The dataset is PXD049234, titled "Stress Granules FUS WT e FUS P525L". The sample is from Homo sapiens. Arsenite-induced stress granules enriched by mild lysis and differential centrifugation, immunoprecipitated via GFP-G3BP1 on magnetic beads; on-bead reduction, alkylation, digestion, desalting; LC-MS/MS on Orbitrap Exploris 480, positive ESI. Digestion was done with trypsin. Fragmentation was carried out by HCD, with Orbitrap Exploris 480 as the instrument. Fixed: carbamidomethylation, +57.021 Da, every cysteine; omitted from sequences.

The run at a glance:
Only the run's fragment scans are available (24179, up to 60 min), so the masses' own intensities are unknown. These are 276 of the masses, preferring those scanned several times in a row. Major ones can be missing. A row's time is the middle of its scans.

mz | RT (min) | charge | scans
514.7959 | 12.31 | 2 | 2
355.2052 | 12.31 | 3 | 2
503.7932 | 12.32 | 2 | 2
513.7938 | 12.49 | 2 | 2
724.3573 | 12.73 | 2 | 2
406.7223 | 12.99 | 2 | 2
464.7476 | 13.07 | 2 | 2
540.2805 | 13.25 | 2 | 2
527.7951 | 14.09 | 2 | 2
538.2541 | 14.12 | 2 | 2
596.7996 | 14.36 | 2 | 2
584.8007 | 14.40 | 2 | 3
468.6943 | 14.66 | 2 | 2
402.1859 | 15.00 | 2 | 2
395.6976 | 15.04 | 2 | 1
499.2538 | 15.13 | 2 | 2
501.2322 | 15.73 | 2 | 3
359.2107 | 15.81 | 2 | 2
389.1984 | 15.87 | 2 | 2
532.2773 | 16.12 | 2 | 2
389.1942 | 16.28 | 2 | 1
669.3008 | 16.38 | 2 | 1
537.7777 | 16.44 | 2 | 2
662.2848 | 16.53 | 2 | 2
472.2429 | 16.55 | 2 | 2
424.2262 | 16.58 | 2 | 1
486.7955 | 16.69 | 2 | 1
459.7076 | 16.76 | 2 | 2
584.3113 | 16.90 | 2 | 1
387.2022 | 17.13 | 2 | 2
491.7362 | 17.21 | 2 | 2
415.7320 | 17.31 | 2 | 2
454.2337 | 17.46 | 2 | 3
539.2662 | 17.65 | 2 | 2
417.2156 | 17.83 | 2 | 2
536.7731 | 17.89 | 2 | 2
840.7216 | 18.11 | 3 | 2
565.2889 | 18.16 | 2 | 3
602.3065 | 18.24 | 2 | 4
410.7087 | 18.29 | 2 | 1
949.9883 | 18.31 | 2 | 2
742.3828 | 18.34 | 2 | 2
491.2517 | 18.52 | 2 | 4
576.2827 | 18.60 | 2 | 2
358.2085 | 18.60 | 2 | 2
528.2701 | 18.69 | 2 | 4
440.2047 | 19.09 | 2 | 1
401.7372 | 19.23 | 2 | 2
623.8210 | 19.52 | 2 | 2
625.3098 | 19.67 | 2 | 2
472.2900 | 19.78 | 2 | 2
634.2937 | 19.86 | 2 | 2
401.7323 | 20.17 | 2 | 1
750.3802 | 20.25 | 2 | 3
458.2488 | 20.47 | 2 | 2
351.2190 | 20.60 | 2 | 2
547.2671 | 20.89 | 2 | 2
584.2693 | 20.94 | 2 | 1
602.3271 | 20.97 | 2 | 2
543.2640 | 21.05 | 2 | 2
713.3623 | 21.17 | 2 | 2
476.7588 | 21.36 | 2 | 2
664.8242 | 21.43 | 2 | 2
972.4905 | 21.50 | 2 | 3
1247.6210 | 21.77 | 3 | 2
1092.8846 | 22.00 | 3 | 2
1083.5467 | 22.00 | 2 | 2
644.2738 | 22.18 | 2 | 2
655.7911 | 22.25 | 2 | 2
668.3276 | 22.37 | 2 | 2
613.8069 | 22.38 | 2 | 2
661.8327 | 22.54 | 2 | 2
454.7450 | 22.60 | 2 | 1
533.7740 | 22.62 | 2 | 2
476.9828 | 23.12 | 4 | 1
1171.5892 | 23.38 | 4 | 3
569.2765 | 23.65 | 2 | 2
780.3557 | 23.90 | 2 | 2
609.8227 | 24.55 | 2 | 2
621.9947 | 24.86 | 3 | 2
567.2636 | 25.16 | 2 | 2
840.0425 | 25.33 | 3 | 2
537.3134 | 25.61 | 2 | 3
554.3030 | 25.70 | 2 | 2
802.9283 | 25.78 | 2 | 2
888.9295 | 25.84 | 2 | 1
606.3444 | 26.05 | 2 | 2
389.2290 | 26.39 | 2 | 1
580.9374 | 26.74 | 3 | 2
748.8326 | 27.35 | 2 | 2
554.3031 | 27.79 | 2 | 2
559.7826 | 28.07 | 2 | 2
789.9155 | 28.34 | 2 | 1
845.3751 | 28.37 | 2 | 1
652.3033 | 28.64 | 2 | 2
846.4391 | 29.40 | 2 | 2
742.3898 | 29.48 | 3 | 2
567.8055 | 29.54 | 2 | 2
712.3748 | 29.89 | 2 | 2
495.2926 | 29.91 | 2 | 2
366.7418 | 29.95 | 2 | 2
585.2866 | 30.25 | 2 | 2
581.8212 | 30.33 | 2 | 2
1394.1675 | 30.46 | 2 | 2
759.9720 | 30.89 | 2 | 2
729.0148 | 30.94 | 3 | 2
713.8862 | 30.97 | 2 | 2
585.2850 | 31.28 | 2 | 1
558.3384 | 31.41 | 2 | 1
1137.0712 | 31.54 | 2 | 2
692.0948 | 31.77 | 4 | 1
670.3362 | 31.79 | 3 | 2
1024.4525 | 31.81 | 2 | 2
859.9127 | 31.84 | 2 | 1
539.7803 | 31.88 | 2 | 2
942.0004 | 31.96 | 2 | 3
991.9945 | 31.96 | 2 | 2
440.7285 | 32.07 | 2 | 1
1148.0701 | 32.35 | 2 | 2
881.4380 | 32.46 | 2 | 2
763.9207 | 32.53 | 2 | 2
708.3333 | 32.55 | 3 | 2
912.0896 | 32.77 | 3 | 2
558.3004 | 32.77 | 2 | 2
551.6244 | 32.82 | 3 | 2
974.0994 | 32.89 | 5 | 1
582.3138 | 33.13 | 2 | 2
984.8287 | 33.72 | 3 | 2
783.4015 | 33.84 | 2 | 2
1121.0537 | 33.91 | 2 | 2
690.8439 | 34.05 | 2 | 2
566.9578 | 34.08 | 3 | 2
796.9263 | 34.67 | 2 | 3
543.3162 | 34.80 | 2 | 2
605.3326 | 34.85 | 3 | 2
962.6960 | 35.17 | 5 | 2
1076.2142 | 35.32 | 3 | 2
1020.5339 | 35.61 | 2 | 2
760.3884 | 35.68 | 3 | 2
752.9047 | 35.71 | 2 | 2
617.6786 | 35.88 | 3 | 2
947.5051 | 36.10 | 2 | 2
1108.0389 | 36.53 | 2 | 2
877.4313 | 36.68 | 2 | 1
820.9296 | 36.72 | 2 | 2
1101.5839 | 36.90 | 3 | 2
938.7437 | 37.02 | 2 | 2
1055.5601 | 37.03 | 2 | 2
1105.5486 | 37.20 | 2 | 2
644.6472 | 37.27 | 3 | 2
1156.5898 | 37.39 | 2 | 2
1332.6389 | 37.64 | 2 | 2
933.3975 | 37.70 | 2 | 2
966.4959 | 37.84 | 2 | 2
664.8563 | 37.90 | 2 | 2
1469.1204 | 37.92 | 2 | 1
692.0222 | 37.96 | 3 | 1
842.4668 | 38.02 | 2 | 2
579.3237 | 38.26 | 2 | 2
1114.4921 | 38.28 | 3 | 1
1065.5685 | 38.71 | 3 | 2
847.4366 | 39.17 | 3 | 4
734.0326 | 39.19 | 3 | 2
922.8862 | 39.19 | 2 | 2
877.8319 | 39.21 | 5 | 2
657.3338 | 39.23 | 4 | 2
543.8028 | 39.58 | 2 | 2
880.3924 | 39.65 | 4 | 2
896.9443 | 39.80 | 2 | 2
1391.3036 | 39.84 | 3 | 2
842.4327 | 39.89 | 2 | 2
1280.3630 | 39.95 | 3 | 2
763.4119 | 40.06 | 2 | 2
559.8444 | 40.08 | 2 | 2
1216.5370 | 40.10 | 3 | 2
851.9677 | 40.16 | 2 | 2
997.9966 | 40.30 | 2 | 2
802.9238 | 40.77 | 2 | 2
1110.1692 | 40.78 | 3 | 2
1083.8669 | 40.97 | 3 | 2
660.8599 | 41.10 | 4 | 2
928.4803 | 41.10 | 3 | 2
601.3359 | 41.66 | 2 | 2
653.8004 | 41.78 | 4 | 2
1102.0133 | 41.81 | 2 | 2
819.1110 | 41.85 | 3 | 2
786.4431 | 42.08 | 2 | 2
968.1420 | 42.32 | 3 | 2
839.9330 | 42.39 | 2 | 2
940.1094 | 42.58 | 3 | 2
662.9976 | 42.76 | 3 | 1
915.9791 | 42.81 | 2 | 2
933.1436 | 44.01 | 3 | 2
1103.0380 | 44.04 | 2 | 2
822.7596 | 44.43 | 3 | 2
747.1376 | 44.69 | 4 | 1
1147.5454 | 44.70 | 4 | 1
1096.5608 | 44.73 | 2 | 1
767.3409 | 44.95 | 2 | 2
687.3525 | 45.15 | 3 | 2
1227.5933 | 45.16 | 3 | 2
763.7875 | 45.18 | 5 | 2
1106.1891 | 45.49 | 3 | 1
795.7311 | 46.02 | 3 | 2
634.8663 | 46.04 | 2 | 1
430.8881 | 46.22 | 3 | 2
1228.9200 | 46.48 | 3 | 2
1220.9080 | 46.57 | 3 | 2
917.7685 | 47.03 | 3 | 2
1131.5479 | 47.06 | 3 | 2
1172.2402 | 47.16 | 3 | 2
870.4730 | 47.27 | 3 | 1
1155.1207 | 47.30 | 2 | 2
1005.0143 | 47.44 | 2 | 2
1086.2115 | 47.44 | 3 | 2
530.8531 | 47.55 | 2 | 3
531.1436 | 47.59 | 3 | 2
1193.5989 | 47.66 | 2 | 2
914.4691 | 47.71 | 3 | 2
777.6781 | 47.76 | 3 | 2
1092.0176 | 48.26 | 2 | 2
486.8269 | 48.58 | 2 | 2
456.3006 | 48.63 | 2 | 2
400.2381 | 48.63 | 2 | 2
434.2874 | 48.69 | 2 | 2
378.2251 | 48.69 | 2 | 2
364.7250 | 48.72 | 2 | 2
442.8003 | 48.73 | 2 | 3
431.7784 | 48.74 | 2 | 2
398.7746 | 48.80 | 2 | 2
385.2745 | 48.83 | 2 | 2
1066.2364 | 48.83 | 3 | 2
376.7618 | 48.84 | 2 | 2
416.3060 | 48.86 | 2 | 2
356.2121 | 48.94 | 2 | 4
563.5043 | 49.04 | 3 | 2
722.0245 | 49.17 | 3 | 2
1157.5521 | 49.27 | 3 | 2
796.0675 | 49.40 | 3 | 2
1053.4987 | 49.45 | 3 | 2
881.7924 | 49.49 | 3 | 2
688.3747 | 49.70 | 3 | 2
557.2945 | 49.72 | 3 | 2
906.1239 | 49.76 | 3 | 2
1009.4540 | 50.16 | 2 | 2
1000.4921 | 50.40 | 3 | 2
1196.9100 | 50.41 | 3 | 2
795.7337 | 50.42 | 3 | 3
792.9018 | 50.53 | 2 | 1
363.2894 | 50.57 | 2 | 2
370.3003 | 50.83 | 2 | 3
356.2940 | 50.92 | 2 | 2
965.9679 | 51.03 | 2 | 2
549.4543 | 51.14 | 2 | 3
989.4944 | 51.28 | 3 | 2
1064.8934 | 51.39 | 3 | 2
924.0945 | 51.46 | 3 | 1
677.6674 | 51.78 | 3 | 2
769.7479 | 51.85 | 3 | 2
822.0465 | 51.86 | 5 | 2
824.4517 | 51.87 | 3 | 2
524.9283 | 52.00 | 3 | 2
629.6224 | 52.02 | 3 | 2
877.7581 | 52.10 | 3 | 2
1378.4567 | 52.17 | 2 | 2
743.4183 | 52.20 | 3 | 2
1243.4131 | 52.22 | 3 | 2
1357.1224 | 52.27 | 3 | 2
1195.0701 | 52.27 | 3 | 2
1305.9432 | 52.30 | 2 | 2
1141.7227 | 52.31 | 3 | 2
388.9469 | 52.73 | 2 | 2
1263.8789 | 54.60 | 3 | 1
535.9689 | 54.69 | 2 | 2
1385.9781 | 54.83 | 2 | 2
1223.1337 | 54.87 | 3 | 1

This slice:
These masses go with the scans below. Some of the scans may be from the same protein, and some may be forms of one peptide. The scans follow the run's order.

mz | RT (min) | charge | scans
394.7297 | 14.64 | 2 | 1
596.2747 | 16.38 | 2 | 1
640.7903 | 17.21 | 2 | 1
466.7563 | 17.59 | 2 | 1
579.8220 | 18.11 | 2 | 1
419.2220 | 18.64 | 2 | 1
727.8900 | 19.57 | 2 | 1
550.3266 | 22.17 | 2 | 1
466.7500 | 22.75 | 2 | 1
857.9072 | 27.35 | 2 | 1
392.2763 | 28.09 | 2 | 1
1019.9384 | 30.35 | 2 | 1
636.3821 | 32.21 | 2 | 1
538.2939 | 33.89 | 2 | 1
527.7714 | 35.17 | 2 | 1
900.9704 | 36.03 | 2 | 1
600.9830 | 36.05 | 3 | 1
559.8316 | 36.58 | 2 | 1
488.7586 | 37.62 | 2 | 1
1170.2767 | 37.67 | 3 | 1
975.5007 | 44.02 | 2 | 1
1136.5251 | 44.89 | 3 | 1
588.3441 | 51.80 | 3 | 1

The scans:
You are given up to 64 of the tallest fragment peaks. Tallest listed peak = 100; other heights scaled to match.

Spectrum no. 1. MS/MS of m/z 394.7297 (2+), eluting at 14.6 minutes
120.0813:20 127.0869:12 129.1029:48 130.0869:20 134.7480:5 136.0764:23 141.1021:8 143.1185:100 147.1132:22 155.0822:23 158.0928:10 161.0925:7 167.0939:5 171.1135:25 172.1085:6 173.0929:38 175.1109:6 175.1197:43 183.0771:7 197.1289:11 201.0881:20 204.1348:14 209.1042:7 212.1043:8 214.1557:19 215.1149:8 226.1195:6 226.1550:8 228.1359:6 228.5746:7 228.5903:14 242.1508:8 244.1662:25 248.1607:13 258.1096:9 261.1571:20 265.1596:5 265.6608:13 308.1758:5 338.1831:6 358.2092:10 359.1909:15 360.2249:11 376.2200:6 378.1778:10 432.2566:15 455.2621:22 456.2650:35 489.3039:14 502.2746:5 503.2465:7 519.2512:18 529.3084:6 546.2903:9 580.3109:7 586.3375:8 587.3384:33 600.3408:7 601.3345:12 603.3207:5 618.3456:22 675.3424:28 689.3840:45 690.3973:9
Interpreted peaks: 147.11 is y1, 248.16 is y2, 376.22 is y3, 489.30 is y4, 618.35 is y5, 689.38 is y6, 171.11 is b2, 129.10 is y1-H2O, 130.09 is y1-NH3, 358.21 is y3-H2O, 359.19 is y3-NH3, 600.34 is y5-H2O, 143.12 is a2
Leading candidate: VAELQTK
Certainty: confident, 99%
From: Pericentrin (PCNT, O95613) (or a close relative)

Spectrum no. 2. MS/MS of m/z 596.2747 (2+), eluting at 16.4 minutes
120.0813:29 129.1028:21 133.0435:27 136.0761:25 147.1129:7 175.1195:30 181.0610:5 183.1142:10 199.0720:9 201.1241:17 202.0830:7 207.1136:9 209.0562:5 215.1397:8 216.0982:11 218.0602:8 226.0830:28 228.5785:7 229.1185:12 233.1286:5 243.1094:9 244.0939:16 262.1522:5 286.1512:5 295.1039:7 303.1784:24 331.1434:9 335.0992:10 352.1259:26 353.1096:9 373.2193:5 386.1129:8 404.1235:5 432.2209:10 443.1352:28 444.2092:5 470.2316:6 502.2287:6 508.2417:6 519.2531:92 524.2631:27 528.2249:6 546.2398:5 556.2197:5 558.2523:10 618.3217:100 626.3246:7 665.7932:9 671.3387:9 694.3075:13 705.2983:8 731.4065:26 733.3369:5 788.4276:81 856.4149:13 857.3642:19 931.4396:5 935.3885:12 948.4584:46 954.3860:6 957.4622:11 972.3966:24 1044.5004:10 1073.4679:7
Interpreted peaks: 175.12 is y1, 303.18 is y2, 432.22 is y3, 519.25 is y4, 618.32 is y5, 731.41 is y6, 788.43 is y7, 948.46 is y8, 244.09 is b2, 404.12 is b3, 286.15 is y2-NH3, 502.23 is y4-NH3, 931.44 is y8-NH3, 1044.50 is y9-H2O, 226.08 is b2-H2O, 386.11 is b3-H2O, 443.14 is b4-H2O, 556.22 is b5-H2O, 216.10 is a2, 218.06 is internal CG, 331.14 is internal CGL, 444.21 is internal VSEQ, 133.04 is immonium C(cam)
Leading candidate: ENCGLVSEQR
Certainty: confident, 99%
From: Sodium channel and clathrin linker 1 (SCLT1, Q96NL6)

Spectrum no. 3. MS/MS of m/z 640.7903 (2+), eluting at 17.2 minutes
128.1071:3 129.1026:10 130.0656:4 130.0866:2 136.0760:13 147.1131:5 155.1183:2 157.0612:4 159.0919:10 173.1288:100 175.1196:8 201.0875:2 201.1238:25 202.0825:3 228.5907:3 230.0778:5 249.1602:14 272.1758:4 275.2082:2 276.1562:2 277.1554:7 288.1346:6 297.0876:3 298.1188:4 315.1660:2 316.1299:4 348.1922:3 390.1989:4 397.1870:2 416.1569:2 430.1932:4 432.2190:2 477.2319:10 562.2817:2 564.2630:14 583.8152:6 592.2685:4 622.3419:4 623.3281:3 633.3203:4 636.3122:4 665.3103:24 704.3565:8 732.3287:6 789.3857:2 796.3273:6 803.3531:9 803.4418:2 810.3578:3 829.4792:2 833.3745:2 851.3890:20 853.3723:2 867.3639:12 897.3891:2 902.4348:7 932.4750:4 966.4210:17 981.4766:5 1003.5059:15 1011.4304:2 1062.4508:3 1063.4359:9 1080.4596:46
Interpreted peaks: 147.11 is y1, 276.16 is y2, 390.20 is y3, 477.23 is y4, 564.26 is y5, 665.31 is y6, 851.39 is y7, 966.42 is y8, 1080.46 is y9, 201.12 is b2, 315.17 is b3, 430.19 is b4, 129.10 is y1-H2O, 130.09 is y1-NH3, 833.37 is y7-H2O, 1062.45 is y9-H2O, 1063.44 is y9-NH3, 173.13 is a2, 202.08 is internal SN, 230.08 is internal ND, 288.13 is internal WT, 416.16 is internal NDW, 159.09 is immonium W
Leading candidate: TVNDWTSSNEK
Certainty: confident, 99%
From: Pericentrin (PCNT, O95613)

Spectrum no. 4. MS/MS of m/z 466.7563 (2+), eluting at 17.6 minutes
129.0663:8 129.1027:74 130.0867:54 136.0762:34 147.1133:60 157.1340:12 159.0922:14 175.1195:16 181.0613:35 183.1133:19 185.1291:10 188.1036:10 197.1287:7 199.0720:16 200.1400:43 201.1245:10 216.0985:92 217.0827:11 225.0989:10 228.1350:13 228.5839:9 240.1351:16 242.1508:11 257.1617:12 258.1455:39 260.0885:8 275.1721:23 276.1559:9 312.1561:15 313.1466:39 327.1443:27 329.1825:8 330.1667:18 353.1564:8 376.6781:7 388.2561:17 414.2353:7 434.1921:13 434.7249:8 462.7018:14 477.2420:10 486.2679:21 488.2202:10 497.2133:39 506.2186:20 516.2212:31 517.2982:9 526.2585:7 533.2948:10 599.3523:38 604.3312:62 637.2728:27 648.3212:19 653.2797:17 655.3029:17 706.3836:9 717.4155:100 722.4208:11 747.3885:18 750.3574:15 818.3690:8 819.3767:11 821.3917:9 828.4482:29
Interpreted peaks: 147.11 is y1, 275.17 is y2, 388.26 is y3, 517.30 is y4, 604.33 is y5, 717.42 is y6, 216.10 is b2, 329.18 is b3, 129.10 is y1-H2O, 130.09 is y1-NH3, 257.16 is y2-H2O, 258.15 is y2-NH3, 828.45 is y7-NH3, 414.24 is y7-H2O^2+, 199.07 is b2-NH3, 312.16 is b3-NH3, 188.10 is a2, 330.17 is internal LSE
Leading candidate: SQLSELQK
Certainty: confident, 99%
From: Pericentrin (PCNT, O95613)
Probable second peptide in the scan: HSQYHVDGSLEK (3+, m/z 467.23): 225.10 is b2, 276.16 is y2, 353.16 is b3, 516.22 is b4, 533.29 is y5, 648.32 is y6, 653.28 is b5, 747.39 is y7

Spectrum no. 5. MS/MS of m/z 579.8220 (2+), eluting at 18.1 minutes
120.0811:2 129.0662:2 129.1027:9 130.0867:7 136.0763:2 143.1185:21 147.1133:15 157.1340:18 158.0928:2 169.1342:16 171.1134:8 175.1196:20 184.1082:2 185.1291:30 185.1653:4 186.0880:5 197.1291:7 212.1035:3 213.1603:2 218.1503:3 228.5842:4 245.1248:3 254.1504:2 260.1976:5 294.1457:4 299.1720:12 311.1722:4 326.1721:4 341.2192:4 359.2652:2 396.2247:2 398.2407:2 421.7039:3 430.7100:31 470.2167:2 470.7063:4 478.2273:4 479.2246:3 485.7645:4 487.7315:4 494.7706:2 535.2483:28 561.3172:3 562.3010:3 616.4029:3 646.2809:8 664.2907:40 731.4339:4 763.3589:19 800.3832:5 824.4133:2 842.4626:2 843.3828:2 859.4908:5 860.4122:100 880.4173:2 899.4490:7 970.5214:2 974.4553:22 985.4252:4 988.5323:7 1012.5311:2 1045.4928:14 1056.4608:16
Interpreted peaks: 147.11 is y1, 260.20 is y2, 359.27 is y3, 616.40 is y5, 731.43 is y6, 859.49 is y7, 988.53 is y8, 494.77 is y8^2+, 171.11 is b2, 800.38 is b7, 899.45 is b8, 1012.53 is b9, 129.10 is y1-H2O, 130.09 is y1-NH3, 842.46 is y7-NH3, 970.52 is y8-H2O, 485.76 is y8-H2O^2+, 143.12 is a2
Leading candidate: GLEQDKEVLK
Certainty: confident, 99%
From: Pericentrin (PCNT, O95613)

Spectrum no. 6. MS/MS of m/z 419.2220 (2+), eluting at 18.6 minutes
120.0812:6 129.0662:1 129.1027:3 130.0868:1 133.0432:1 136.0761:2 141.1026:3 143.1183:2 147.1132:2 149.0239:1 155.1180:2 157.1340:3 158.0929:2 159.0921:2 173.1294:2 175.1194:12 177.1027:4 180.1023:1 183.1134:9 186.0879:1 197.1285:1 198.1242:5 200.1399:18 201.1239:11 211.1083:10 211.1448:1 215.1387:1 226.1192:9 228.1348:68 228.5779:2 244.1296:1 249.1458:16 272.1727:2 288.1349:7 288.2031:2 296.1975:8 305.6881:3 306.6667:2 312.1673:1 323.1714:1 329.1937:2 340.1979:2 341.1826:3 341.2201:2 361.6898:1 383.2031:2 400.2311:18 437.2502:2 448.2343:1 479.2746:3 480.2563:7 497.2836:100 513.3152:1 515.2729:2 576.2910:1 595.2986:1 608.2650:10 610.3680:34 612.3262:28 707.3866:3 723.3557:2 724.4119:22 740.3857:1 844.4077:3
Interpreted peaks: 175.12 is y1, 272.17 is y2, 329.19 is y3, 515.27 is y4, 612.33 is y5, 306.67 is y5^2+, 740.39 is y6, 226.12 is b2, 323.17 is b3, 158.09 is y1-NH3, 312.17 is y3-NH3, 595.30 is y5-NH3, 723.36 is y6-NH3, 198.12 is a2, 159.09 is immonium W
Leading candidate: PQPWGPR
Certainty: confident, 99%
From: Pericentrin (PCNT, O95613)

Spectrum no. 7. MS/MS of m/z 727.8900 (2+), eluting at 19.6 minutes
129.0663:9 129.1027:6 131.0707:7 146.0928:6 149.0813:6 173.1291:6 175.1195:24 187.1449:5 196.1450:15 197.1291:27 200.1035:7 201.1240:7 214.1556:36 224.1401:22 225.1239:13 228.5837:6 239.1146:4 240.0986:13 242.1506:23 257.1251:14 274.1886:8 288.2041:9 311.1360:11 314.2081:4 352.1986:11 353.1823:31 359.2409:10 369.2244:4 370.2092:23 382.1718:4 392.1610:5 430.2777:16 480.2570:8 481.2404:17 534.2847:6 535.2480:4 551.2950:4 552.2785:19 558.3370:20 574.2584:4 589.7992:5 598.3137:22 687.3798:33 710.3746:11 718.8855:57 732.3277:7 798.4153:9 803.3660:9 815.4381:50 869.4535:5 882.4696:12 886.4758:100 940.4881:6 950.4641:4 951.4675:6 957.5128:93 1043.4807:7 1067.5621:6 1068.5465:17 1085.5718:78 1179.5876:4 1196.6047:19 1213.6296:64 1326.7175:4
Interpreted peaks: 175.12 is y1, 288.20 is y2, 359.24 is y3, 430.28 is y4, 558.34 is y5, 687.38 is y6, 815.44 is y7, 886.48 is y8, 957.51 is y9, 1085.57 is y10, 1213.63 is y11, 1326.72 is y12, 242.15 is b2, 370.21 is b3, 798.42 is y7-NH3, 869.45 is y8-NH3, 940.49 is y9-NH3, 1067.56 is y10-H2O, 1068.55 is y10-NH3, 534.28 is y10-H2O^2+, 1196.60 is y11-NH3, 598.31 is y11-H2O^2+, 224.14 is b2-H2O, 225.12 is b2-NH3, 352.20 is b3-H2O, 353.18 is b3-NH3, 480.26 is b4-H2O, 481.24 is b4-NH3, 551.30 is b5-H2O, 552.28 is b5-NH3, 214.16 is a2, 718.89 is p-H2O^2+, 200.10 is internal QA, 257.13 is internal QQ
Leading candidate: QLQQAAQEQAALR
Certainty: confident, 99%
From: Pericentrin (PCNT, O95613)

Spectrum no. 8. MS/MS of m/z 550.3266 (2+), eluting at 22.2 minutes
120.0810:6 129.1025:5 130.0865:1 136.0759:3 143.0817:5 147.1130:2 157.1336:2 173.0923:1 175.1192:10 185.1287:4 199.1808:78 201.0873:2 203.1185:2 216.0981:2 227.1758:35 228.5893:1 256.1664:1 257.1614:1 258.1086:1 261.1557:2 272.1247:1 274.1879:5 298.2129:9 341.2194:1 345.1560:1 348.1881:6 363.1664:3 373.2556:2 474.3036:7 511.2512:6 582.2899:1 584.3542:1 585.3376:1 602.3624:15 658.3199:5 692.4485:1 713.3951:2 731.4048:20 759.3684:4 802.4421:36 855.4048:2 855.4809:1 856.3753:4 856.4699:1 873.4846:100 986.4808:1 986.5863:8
Interpreted peaks: 175.12 is y1, 274.19 is y2, 373.26 is y3, 474.30 is y4, 602.36 is y5, 731.40 is y6, 802.44 is y7, 873.48 is y8, 227.18 is b2, 298.21 is b3, 257.16 is y2-NH3, 584.35 is y5-H2O, 585.34 is y5-NH3, 713.40 is y6-H2O, 199.18 is a2, 143.08 is internal AA, 157.13 is internal LA-CO, 173.09 is internal AE-CO, 185.13 is internal LA, 201.09 is internal AE, 256.17 is internal LAA, 258.11 is internal EQ, 272.12 is internal AAE
Leading candidate: LLAAEQTVVR
Certainty: confident, 99%
From: Pericentrin (PCNT, O95613)

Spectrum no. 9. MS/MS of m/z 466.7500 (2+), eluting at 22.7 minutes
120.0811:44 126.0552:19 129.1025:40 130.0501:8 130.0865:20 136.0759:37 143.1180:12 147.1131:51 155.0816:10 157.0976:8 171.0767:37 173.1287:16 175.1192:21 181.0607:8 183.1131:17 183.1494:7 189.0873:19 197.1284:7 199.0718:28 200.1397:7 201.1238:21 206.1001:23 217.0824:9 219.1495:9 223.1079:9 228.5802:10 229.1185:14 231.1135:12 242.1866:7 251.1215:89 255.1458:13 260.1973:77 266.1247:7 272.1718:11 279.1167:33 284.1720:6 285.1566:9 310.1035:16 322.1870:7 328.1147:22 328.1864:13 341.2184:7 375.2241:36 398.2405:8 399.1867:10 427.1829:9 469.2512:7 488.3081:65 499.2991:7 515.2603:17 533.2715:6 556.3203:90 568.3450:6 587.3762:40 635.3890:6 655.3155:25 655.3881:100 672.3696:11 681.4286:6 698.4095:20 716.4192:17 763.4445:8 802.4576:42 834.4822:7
Interpreted peaks: 147.11 is y1, 260.20 is y2, 375.22 is y3, 488.31 is y4, 587.38 is y5, 716.42 is y6, 217.08 is b2, 129.10 is y1-H2O, 130.09 is y1-NH3, 242.19 is y2-H2O, 698.41 is y6-H2O, 199.07 is b2-H2O, 328.11 is b3-H2O, 427.18 is b4-H2O, 189.09 is a2, 328.19 is internal VLD
Leading candidate: ESEVLDLK
Certainty: confident, 99%
From: Pericentrin (PCNT, O95613)

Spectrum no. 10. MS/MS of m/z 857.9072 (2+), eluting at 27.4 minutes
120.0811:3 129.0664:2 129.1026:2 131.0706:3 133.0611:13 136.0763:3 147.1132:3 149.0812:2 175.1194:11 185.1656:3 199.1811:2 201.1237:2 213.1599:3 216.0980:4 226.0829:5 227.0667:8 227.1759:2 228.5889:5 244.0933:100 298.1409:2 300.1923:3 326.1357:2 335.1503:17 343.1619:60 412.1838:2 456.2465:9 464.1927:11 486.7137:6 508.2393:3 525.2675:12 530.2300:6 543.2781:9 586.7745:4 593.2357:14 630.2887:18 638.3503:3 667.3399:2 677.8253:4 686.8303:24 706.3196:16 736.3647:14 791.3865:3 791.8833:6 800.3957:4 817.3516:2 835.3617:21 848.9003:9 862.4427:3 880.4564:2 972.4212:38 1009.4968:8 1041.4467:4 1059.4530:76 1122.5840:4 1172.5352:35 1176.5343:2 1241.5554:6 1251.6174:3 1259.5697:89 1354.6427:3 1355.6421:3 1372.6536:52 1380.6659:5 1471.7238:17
Interpreted peaks: 175.12 is y1, 335.15 is y2, 464.19 is y3, 593.24 is y4, 706.32 is y5, 835.36 is y6, 972.42 is y7, 486.71 is y7^2+, 1059.45 is y8, 530.23 is y8^2+, 1172.54 is y9, 586.77 is y9^2+, 1259.57 is y10, 630.29 is y10^2+, 1372.65 is y11, 686.83 is y11^2+, 1471.72 is y12, 736.36 is y12^2+, 800.40 is y13^2+, 244.09 is b2, 343.16 is b3, 456.25 is b4, 543.28 is b5, 880.46 is b8, 1009.50 is b9, 1122.58 is b10, 1251.62 is b11, 1380.67 is b12, 817.35 is y6-H2O, 1041.45 is y8-H2O, 1241.56 is y10-H2O, 1354.64 is y11-H2O, 677.83 is y11-H2O^2+, 791.39 is y13-H2O^2+, 791.88 is y13-NH3^2+, 226.08 is b2-H2O, 227.07 is b2-NH3, 326.14 is b3-NH3, 525.27 is b5-H2O, 638.35 is b6-H2O, 862.44 is b8-H2O, 216.10 is a2, 848.90 is p-H2O^2+, 185.17 is internal VL-CO, 201.12 is internal LS, 213.16 is internal VL, 300.19 is internal VLS, 1355.64 is y11-H2O isotope
Leading candidate: DQVLSLSHEIEECR
Certainty: confident, 99%
From: Pericentrin (PCNT, O95613)

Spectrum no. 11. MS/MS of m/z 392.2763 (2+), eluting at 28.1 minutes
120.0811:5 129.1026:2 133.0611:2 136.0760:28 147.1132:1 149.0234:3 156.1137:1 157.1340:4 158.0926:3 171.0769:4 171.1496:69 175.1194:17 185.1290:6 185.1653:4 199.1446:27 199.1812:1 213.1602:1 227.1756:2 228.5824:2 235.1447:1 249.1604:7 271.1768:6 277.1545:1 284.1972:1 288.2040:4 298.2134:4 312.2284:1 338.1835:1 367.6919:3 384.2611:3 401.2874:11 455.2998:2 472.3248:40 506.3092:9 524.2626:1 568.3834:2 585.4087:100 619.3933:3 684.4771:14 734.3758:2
Interpreted peaks: 175.12 is y1, 288.20 is y2, 401.29 is y3, 472.32 is y4, 585.41 is y5, 684.48 is y6, 199.14 is b2, 312.23 is b3, 158.09 is y1-NH3, 271.18 is y2-NH3, 384.26 is y3-NH3, 455.30 is y4-NH3, 568.38 is y5-NH3, 171.15 is a2, 157.13 is internal IA-CO, 185.13 is internal IA, 185.17 is internal VI-CO, 199.18 is internal IL-CO, 213.16 is internal VI, 227.18 is internal IL, 284.20 is internal VIA, 298.21 is internal IAI
Leading candidate: VVIAILR
Certainty: confident, 99%
From: Pericentrin (PCNT, O95613)

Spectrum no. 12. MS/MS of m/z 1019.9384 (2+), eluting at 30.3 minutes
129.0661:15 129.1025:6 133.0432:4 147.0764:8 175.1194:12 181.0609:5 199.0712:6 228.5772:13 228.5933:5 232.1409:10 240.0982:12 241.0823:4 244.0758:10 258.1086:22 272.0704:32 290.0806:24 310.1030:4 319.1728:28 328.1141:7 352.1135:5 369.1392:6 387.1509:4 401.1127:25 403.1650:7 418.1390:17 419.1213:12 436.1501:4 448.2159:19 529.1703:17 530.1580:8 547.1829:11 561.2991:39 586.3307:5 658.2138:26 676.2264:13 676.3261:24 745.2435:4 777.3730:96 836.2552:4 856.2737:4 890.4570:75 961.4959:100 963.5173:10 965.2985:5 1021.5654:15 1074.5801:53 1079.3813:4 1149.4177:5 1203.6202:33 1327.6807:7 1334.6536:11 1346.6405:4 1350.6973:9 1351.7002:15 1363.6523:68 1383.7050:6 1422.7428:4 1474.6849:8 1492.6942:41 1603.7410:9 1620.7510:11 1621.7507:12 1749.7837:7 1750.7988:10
Interpreted peaks: 175.12 is y1, 232.14 is y2, 319.17 is y3, 448.22 is y4, 561.30 is y5, 676.33 is y6, 777.37 is y7, 890.46 is y8, 961.50 is y9, 1074.58 is y10, 1203.62 is y11, 1363.65 is y12, 1492.69 is y13, 1620.75 is y14, 1749.78 is y15, 290.08 is b2, 419.12 is b3, 547.18 is b4, 676.23 is b5, 836.26 is b6, 965.30 is b7, 1149.42 is b9, 1474.68 is y13-H2O, 1603.74 is y14-NH3, 272.07 is b2-H2O, 401.11 is b3-H2O, 529.17 is b4-H2O, 530.16 is b4-NH3, 658.21 is b5-H2O, 240.10 is internal EQ-H2O, 258.11 is internal EQ, 369.14 is internal EQE-H2O, 387.15 is internal EQE, 403.17 is internal CEL, 418.14 is internal CEQ, 133.04 is immonium C(cam), 1621.75 is y14 isotope, 1750.80 is y15 isotope
Leading candidate: ECEQECELAITDLESGR
Certainty: confident, 99%
From: Pericentrin (PCNT, O95613)

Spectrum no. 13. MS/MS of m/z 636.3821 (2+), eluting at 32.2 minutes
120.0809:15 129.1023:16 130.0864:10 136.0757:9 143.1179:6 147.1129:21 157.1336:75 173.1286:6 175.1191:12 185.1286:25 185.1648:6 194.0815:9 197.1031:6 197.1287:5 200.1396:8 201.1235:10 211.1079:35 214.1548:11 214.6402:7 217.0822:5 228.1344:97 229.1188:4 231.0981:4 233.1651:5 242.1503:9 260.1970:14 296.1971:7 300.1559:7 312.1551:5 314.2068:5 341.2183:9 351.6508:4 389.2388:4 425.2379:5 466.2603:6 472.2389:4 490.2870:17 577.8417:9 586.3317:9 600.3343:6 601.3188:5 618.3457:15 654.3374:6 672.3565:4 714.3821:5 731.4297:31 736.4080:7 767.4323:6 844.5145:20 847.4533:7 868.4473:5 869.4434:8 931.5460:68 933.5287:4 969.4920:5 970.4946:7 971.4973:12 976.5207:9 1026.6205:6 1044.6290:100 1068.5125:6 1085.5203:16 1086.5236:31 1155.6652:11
Interpreted peaks: 147.11 is y1, 260.20 is y2, 389.24 is y3, 490.29 is y4, 618.35 is y5, 731.43 is y6, 844.51 is y7, 931.55 is y8, 1044.63 is y9, 228.13 is b2, 341.22 is b3, 129.10 is y1-H2O, 130.09 is y1-NH3, 600.33 is y5-H2O, 601.32 is y5-NH3, 1026.62 is y9-H2O, 1155.67 is y10-NH3, 577.84 is y10-H2O^2+, 211.11 is b2-NH3, 200.14 is a2, 173.13 is internal LS-CO, 201.12 is internal LS, 214.15 is internal QL-CO, 231.10 is internal TE, 242.15 is internal QL, 296.20 is internal LSL-H2O, 314.21 is internal LSL, 472.24 is internal LQTE
Leading candidate: VQLSLLQTELK
Certainty: confident, 99%
From: Pericentrin (PCNT, O95613)

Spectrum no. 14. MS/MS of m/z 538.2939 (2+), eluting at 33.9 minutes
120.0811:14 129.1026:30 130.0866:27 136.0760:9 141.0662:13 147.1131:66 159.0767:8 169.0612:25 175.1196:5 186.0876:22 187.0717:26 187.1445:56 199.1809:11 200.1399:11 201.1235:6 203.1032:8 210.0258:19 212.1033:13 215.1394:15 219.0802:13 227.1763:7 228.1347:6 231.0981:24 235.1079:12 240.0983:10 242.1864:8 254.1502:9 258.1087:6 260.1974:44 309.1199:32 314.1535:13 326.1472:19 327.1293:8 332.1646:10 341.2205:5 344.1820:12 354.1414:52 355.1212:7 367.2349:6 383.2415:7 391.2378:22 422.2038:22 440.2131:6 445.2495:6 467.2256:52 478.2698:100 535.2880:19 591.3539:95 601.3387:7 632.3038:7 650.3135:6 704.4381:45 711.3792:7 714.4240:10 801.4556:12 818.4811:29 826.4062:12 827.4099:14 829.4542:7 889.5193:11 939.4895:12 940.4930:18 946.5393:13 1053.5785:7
Interpreted peaks: 147.11 is y1, 260.20 is y2, 391.24 is y3, 478.27 is y4, 591.35 is y5, 704.44 is y6, 818.48 is y7, 889.52 is y8, 946.54 is y9, 187.07 is b2, 258.11 is b3, 129.10 is y1-H2O, 130.09 is y1-NH3, 242.19 is y2-H2O, 801.46 is y7-NH3, 169.06 is b2-H2O, 240.10 is b3-H2O, 354.14 is b4-H2O, 355.12 is b4-NH3, 467.23 is b5-H2O, 159.08 is a2, 186.09 is internal AN, 199.18 is internal LL-CO, 200.14 is internal NL-CO, 201.12 is internal LS, 219.08 is internal SM, 227.18 is internal LL, 228.13 is internal NL, 314.15 is internal LSM-H2O, 332.16 is internal LSM, 341.22 is internal NLL, 445.25 is internal LLSM
Leading candidate: EGANLLSMLK
Certainty: confident, 99%
From: Pericentrin (PCNT, O95613)
Probable second peptide in the scan: TLTELILDAQEHVK (3+, m/z 537.30): 215.14 is b2, 383.24 is y3, 711.38 is y6, 826.41 is y7, 939.49 is y8

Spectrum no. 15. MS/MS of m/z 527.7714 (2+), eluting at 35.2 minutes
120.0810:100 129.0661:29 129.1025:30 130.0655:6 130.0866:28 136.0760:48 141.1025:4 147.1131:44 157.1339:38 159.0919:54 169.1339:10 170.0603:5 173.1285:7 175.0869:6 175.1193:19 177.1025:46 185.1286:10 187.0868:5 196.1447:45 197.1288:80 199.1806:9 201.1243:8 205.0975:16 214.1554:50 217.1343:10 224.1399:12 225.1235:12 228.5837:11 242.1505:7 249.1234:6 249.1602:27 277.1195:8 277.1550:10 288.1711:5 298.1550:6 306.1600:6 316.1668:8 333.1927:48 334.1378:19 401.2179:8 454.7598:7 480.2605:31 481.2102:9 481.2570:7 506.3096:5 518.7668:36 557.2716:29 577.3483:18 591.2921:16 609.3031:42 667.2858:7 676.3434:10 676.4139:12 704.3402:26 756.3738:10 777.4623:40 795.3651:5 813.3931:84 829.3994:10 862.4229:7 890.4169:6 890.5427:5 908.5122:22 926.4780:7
Interpreted peaks: 147.11 is y1, 333.19 is y2, 480.26 is y3, 609.30 is y4, 756.37 is y5, 813.39 is y6, 926.48 is y7, 242.15 is b2, 129.10 is y1-H2O, 130.09 is y1-NH3, 316.17 is y2-NH3, 591.29 is y4-H2O, 224.14 is b2-H2O, 225.12 is b2-NH3, 557.27 is b5-H2O, 704.34 is b6-H2O, 890.42 is b7-H2O, 214.16 is a2, 518.77 is p-H2O^2+, 177.10 is internal GF-CO, 205.10 is internal GF, 249.12 is internal FE-CO, 277.12 is internal FE, 334.14 is internal GFE, 481.21 is internal GFEF, 120.08 is immonium F, 159.09 is immonium W
Leading candidate: QIGFEFWK
Certainty: confident, 99%
From: Tubulin gamma-1 chain (TUBG1, P23258) (or a close relative)

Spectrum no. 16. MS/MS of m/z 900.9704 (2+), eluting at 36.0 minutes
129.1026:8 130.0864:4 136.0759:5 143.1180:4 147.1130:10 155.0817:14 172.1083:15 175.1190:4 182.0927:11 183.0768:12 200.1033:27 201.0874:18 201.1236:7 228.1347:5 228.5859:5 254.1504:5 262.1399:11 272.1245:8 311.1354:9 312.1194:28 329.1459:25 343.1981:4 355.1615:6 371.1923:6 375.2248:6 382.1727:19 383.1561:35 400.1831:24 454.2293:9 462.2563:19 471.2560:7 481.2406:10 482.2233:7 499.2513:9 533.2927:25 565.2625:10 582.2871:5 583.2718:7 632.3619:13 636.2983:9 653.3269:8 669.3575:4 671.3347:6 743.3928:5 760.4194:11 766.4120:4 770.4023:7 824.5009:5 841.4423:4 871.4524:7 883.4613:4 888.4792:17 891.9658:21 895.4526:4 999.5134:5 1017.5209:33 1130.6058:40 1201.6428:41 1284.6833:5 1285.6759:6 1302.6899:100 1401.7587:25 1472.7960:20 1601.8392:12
Interpreted peaks: 147.11 is y1, 262.14 is y2, 375.22 is y3, 462.26 is y4, 533.29 is y5, 632.36 is y6, 760.42 is y7, 888.48 is y8, 1017.52 is y9, 1130.61 is y10, 1201.64 is y11, 1302.69 is y12, 1401.76 is y13, 1472.80 is y14, 1601.84 is y15, 200.10 is b2, 329.15 is b3, 400.18 is b4, 499.25 is b5, 671.33 is b7, 129.10 is y1-H2O, 130.09 is y1-NH3, 743.39 is y7-NH3, 871.45 is y8-NH3, 999.51 is y9-H2O, 1284.68 is y12-H2O, 1285.68 is y12-NH3, 182.09 is b2-H2O, 183.08 is b2-NH3, 311.14 is b3-H2O, 312.12 is b3-NH3, 382.17 is b4-H2O, 383.16 is b4-NH3, 481.24 is b5-H2O, 482.22 is b5-NH3, 582.29 is b6-H2O, 583.27 is b6-NH3, 653.33 is b7-H2O, 766.41 is b8-H2O, 895.45 is b9-H2O, 172.11 is a2, 471.26 is a5, 891.97 is p-H2O^2+, 201.09 is internal AE, 201.12 is internal VT, 228.13 is internal QV, 272.12 is internal AEA, 343.20 is internal AVTA, 371.19 is internal LEQ
Leading candidate: QAEAVTALEQQVASLDK
Certainty: confident, 99%
From: Pericentrin (PCNT, O95613)

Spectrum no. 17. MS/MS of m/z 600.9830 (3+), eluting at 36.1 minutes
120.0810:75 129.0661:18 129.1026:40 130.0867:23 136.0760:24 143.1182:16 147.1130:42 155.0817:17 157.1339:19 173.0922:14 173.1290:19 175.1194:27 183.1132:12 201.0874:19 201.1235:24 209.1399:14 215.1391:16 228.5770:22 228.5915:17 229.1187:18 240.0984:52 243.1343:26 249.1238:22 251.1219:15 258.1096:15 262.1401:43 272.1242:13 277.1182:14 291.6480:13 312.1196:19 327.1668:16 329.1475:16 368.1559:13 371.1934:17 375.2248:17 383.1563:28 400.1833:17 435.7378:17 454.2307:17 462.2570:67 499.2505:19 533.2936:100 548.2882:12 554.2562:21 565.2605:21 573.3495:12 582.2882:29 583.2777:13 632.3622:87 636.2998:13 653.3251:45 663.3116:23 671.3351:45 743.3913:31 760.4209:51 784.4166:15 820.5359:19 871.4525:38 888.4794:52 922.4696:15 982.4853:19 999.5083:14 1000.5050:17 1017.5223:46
The same neutral mass as scan 16, in a different charge state and at about the same time. Shared peaks include scan 16's y2, y3, y4, y5, y6, y7, y8 and y9.
Interpreted peaks: 147.11 is y1, 262.14 is y2, 375.22 is y3, 462.26 is y4, 533.29 is y5, 632.36 is y6, 760.42 is y7, 888.48 is y8, 1017.52 is y9, 329.15 is b3, 400.18 is b4, 499.25 is b5, 671.34 is b7, 784.42 is b8, 129.10 is y1-H2O, 130.09 is y1-NH3, 743.39 is y7-NH3, 871.45 is y8-NH3, 435.74 is y8-H2O^2+, 999.51 is y9-H2O, 1000.51 is y9-NH3, 312.12 is b3-NH3, 383.16 is b4-NH3, 582.29 is b6-H2O, 583.28 is b6-NH3, 653.33 is b7-H2O, 155.08 is internal TA-H2O, 173.09 is internal TA, 173.13 is internal VT-CO, 183.11 is internal VT-H2O, 201.09 is internal AE, 201.12 is internal VT, 215.14 is internal LE-CO, 229.12 is internal LD, 240.10 is internal EQ-H2O, 243.13 is internal LE, 258.11 is internal EQ, 272.12 is internal AEA, 371.19 is internal LEQ
Leading candidate: QAEAVTALEQQVASLDK
Certainty: confident, 98%
From: Pericentrin (PCNT, O95613)

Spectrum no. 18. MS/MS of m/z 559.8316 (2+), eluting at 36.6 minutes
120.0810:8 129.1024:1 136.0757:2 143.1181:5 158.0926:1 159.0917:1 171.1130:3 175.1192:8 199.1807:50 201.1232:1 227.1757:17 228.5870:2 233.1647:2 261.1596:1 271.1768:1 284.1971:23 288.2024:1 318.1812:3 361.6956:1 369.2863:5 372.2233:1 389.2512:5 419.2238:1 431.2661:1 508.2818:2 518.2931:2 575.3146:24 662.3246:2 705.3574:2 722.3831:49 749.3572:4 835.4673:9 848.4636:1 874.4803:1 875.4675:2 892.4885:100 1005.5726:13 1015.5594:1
Interpreted peaks: 175.12 is y1, 288.20 is y2, 389.25 is y3, 518.29 is y4, 575.31 is y5, 722.38 is y6, 361.70 is y6^2+, 835.47 is y7, 892.49 is y8, 1005.57 is y9, 227.18 is b2, 284.20 is b3, 158.09 is y1-NH3, 271.18 is y2-NH3, 372.22 is y3-NH3, 705.36 is y6-NH3, 874.48 is y8-H2O, 875.47 is y8-NH3, 199.18 is a2, 143.12 is internal LG-CO, 171.11 is internal LG, 233.16 is internal LF-CO, 261.16 is internal LF, 318.18 is internal GLF, 431.27 is internal LGLF, 120.08 is immonium F
Leading candidate: LLGLFGETLR
Certainty: confident, 99%
From: Pericentrin (PCNT, O95613)

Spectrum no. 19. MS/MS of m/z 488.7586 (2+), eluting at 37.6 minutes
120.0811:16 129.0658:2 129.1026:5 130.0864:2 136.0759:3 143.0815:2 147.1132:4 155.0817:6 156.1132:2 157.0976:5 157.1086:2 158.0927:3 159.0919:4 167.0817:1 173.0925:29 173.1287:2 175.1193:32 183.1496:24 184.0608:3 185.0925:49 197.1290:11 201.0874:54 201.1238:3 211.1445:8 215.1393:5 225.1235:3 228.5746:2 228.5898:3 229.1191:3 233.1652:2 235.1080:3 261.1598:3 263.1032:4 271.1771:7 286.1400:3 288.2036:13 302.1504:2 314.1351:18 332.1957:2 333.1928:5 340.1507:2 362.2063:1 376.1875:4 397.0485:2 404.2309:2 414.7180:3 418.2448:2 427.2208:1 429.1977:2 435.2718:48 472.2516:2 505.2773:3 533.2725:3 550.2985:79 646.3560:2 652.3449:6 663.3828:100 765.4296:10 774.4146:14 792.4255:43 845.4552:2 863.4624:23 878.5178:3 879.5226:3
Interpreted peaks: 175.12 is y1, 288.20 is y2, 435.27 is y3, 550.30 is y4, 663.38 is y5, 332.20 is y5^2+, 792.43 is y6, 863.46 is y7, 185.09 is b2, 314.14 is b3, 427.22 is b4, 157.11 is y1-H2O, 158.09 is y1-NH3, 271.18 is y2-NH3, 418.24 is y3-NH3, 533.27 is y4-NH3, 646.36 is y5-NH3, 774.41 is y6-H2O, 845.46 is y7-H2O, 167.08 is b2-H2O, 157.10 is a2, 286.14 is a3, 173.09 is internal AE-CO, 201.09 is internal AE, 201.12 is internal ID-CO, 229.12 is internal ID, 233.17 is internal FL-CO, 235.11 is internal DF-CO, 261.16 is internal FL, 263.10 is internal DF, 376.19 is internal IDF, 429.20 is internal AEID, 120.08 is immonium F
Leading candidate: [Acetyl]-AAEIDFLR
Certainty: confident, 99%
From: Sodium channel and clathrin linker 1 (SCLT1, Q96NL6)

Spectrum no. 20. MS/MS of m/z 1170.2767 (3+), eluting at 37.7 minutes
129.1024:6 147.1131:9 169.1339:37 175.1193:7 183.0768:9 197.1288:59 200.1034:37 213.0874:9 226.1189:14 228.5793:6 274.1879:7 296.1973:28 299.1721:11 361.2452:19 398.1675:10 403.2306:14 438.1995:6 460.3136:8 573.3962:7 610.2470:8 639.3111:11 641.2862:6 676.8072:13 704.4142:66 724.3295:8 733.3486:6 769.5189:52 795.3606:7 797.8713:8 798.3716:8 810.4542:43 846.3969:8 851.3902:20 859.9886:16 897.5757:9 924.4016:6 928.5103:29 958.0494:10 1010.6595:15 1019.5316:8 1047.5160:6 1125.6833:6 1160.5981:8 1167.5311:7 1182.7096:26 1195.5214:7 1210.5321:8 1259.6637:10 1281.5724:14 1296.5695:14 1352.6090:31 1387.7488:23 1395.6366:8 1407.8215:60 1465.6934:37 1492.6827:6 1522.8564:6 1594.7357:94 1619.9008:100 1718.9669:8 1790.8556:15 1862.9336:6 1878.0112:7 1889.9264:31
Interpreted peaks: 147.11 is y1, 361.25 is y3, 460.31 is y4, 573.40 is y5, 769.52 is y7, 897.58 is y8, 1010.66 is y9, 1125.68 is y10, 1182.71 is y11, 1407.82 is y13, 704.41 is y13^2+, 1522.86 is y14, 1619.90 is y15, 810.45 is y15^2+, 1718.97 is y16, 859.99 is y16^2+, 958.05 is y18^2+, 200.10 is b2, 299.17 is b3, 1210.53 is b12, 1281.57 is b13, 641.29 is b13^2+, 1352.61 is b14, 676.81 is b14^2+, 1465.69 is b15, 733.35 is b15^2+, 1594.74 is b16, 797.87 is b16^2+, 846.40 is b17^2+, 1790.86 is b18, 1889.93 is b19, 129.10 is y1-H2O, 183.08 is b2-NH3, 169.13 is internal PV-CO, 197.13 is internal PV, 213.09 is internal PD, 226.12 is internal PQ, 296.20 is internal PVV, 398.17 is internal DPQG, 438.20 is internal PDPQ, 610.25 is internal PDPQGD, 639.31 is internal PQGDLQ, 798.37 is b16^2+ isotope
Leading candidate: AQVTGDVEASHDAALEPVVPDPQGDLQPVLVTLK
Certainty: confident, 99%
From: Pericentrin (PCNT, O95613)

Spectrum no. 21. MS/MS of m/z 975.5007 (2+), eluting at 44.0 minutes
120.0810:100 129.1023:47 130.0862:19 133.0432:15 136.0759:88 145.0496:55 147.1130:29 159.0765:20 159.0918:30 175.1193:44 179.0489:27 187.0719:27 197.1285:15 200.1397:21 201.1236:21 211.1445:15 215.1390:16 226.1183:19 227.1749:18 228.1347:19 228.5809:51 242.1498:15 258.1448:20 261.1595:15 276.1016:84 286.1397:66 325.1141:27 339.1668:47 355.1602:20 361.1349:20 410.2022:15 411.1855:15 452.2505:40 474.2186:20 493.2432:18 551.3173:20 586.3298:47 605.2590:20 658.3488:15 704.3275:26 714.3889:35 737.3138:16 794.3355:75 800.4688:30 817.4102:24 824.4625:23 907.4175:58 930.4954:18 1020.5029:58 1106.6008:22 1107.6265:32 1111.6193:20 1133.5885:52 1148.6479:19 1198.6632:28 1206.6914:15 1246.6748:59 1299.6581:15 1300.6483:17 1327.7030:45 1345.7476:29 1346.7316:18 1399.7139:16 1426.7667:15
Interpreted peaks: 147.11 is y1, 493.24 is y4, 737.31 is y6, 794.34 is y7, 907.42 is y8, 1020.50 is y9, 1133.59 is y10, 1246.67 is y11, 1345.75 is y12, 159.08 is b2, 361.13 is b4, 474.22 is b5, 605.26 is b6, 704.33 is b7, 817.41 is b8, 930.50 is b9, 129.10 is y1-H2O, 130.09 is y1-NH3, 258.14 is y2-NH3, 286.14 is internal LGD
Leading candidate: TGSDLMVLLLLGDESMQK
Certainty: confident, 99%
From: Rap1 GTPase-GDP dissociation stimulator 1 (RAP1GDS1, P52306)

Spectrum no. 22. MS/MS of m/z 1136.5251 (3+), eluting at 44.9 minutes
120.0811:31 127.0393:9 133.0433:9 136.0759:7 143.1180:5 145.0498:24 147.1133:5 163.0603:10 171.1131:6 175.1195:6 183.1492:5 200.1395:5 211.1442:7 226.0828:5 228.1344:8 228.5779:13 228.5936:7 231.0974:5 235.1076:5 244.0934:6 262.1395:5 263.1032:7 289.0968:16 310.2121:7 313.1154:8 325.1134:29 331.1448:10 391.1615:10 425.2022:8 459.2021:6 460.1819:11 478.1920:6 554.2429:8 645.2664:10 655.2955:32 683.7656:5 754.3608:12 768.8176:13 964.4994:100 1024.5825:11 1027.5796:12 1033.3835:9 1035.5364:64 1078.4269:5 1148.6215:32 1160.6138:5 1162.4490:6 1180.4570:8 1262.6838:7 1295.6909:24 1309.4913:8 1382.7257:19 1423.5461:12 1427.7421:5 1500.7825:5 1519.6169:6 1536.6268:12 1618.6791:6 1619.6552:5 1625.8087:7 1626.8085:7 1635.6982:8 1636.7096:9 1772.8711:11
Interpreted peaks: 147.11 is y1, 262.14 is y2, 425.20 is y3, 554.24 is y4, 655.30 is y5, 754.36 is y6, 964.50 is y8, 1035.54 is y9, 1148.62 is y10, 1295.69 is y11, 1382.73 is y12, 1625.81 is y14, 1772.87 is y15, 171.11 is b2, 331.14 is b3, 459.20 is b4, 645.27 is b6, 1033.38 is b10, 1180.46 is b11, 1309.49 is b12, 1423.55 is b13, 1536.63 is b14, 1635.70 is b15, 1162.45 is b11-H2O, 1618.68 is b15-NH3, 143.12 is a2, 183.15 is internal PL-CO, 200.14 is internal NL-CO, 211.14 is internal PL, 226.08 is internal EN-H2O, 228.13 is internal NL, 231.10 is internal TE, 235.11 is internal SF, 244.09 is internal EN, 263.10 is internal FD, 289.10 is internal CQ, 310.21 is internal PLV, 391.16 is internal FEN, 478.19 is internal FDQS, 120.08 is immonium F, 133.04 is immonium C(cam), 136.08 is immonium Y, 1626.81 is y14 isotope, 1636.71 is b15 isotope
Leading candidate: AVCQGEGDDTFENLVFDQSFLAPLVTEYDK
Certainty: confident, 99%
From: Sodium channel and clathrin linker 1 (SCLT1, Q96NL6)

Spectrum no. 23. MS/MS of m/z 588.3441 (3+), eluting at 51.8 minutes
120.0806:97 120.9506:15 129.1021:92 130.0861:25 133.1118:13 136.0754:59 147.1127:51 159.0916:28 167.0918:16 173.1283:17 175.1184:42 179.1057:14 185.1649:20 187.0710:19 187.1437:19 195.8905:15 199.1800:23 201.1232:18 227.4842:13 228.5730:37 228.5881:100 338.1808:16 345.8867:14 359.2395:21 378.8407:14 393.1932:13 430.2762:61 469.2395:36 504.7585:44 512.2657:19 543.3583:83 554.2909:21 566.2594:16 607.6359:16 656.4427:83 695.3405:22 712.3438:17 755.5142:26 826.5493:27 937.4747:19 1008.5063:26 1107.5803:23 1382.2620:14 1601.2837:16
Interpreted peaks: 175.12 is y1, 359.24 is y3, 430.28 is y4, 543.36 is y5, 656.44 is y6, 755.51 is y7, 826.55 is y8, 695.34 is b7, 937.47 is b9, 469.24 is b9^2+, 1008.51 is b10, 504.76 is b10^2+, 1107.58 is b11, 554.29 is b11^2+
Leading candidate: KAAHSAELEAVLLALAR
Certainty: confident, 99%
From: Pericentrin (PCNT, O95613)

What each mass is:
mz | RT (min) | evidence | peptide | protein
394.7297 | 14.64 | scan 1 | VAELQTK | PCNT (or a close relative)
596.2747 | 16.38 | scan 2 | ENCGLVSEQR | SCLT1
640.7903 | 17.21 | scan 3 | TVNDWTSSNEK | PCNT
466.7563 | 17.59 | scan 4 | SQLSELQK | PCNT
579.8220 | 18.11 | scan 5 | GLEQDKEVLK | PCNT
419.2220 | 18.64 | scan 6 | PQPWGPR | PCNT
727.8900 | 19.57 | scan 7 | QLQQAAQEQAALR | PCNT
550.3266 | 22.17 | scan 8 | LLAAEQTVVR | PCNT
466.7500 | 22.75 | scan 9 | ESEVLDLK | PCNT
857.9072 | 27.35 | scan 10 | DQVLSLSHEIEECR | PCNT
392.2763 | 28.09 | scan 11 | VVIAILR | PCNT
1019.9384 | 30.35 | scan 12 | ECEQECELAITDLESGR | PCNT
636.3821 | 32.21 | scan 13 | VQLSLLQTELK | PCNT
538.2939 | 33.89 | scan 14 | EGANLLSMLK | PCNT
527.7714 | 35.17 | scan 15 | QIGFEFWK | TUBG1 (or a close relative)
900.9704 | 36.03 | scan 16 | QAEAVTALEQQVASLDK | PCNT
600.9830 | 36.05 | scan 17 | QAEAVTALEQQVASLDK | PCNT
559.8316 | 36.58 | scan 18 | LLGLFGETLR | PCNT
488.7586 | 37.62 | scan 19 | [Acetyl]-AAEIDFLR | SCLT1
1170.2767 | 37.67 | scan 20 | AQVTGDVEASHDAALEPVVPDPQGDLQPVLVTLK | PCNT
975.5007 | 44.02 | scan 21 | TGSDLMVLLLLGDESMQK | RAP1GDS1
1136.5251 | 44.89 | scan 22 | AVCQGEGDDTFENLVFDQSFLAPLVTEYDK | SCLT1
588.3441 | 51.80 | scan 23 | KAAHSAELEAVLLALAR | PCNT

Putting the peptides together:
- Scans 1, 3, 4, 5, 6, 7, 8, 9, 10, 11, 12, 13, 14, 16, 17, 18, 20 and 23: 17 peptides of Pericentrin (PCNT, O95613). These scans cover residues 214-230, 679-689, 946-952, 1107-1120, 1136-1145, 1165-1174, 1371-1383, 1456-1472, 1512-1518, 1594-1603, 1652-1659, 1884-1900, 1976-2009, 2598-2607, 2738-2745, 3000-3010 and 3202-3208 of its 3336 residues. 1 of the peptides could also come from a close relative.
- Scans 2, 19 and 22: 3 peptides of Sodium channel and clathrin linker 1 (SCLT1, Q96NL6). These scans cover residues 2-9, 36-65 and 504-513 of its 688 residues.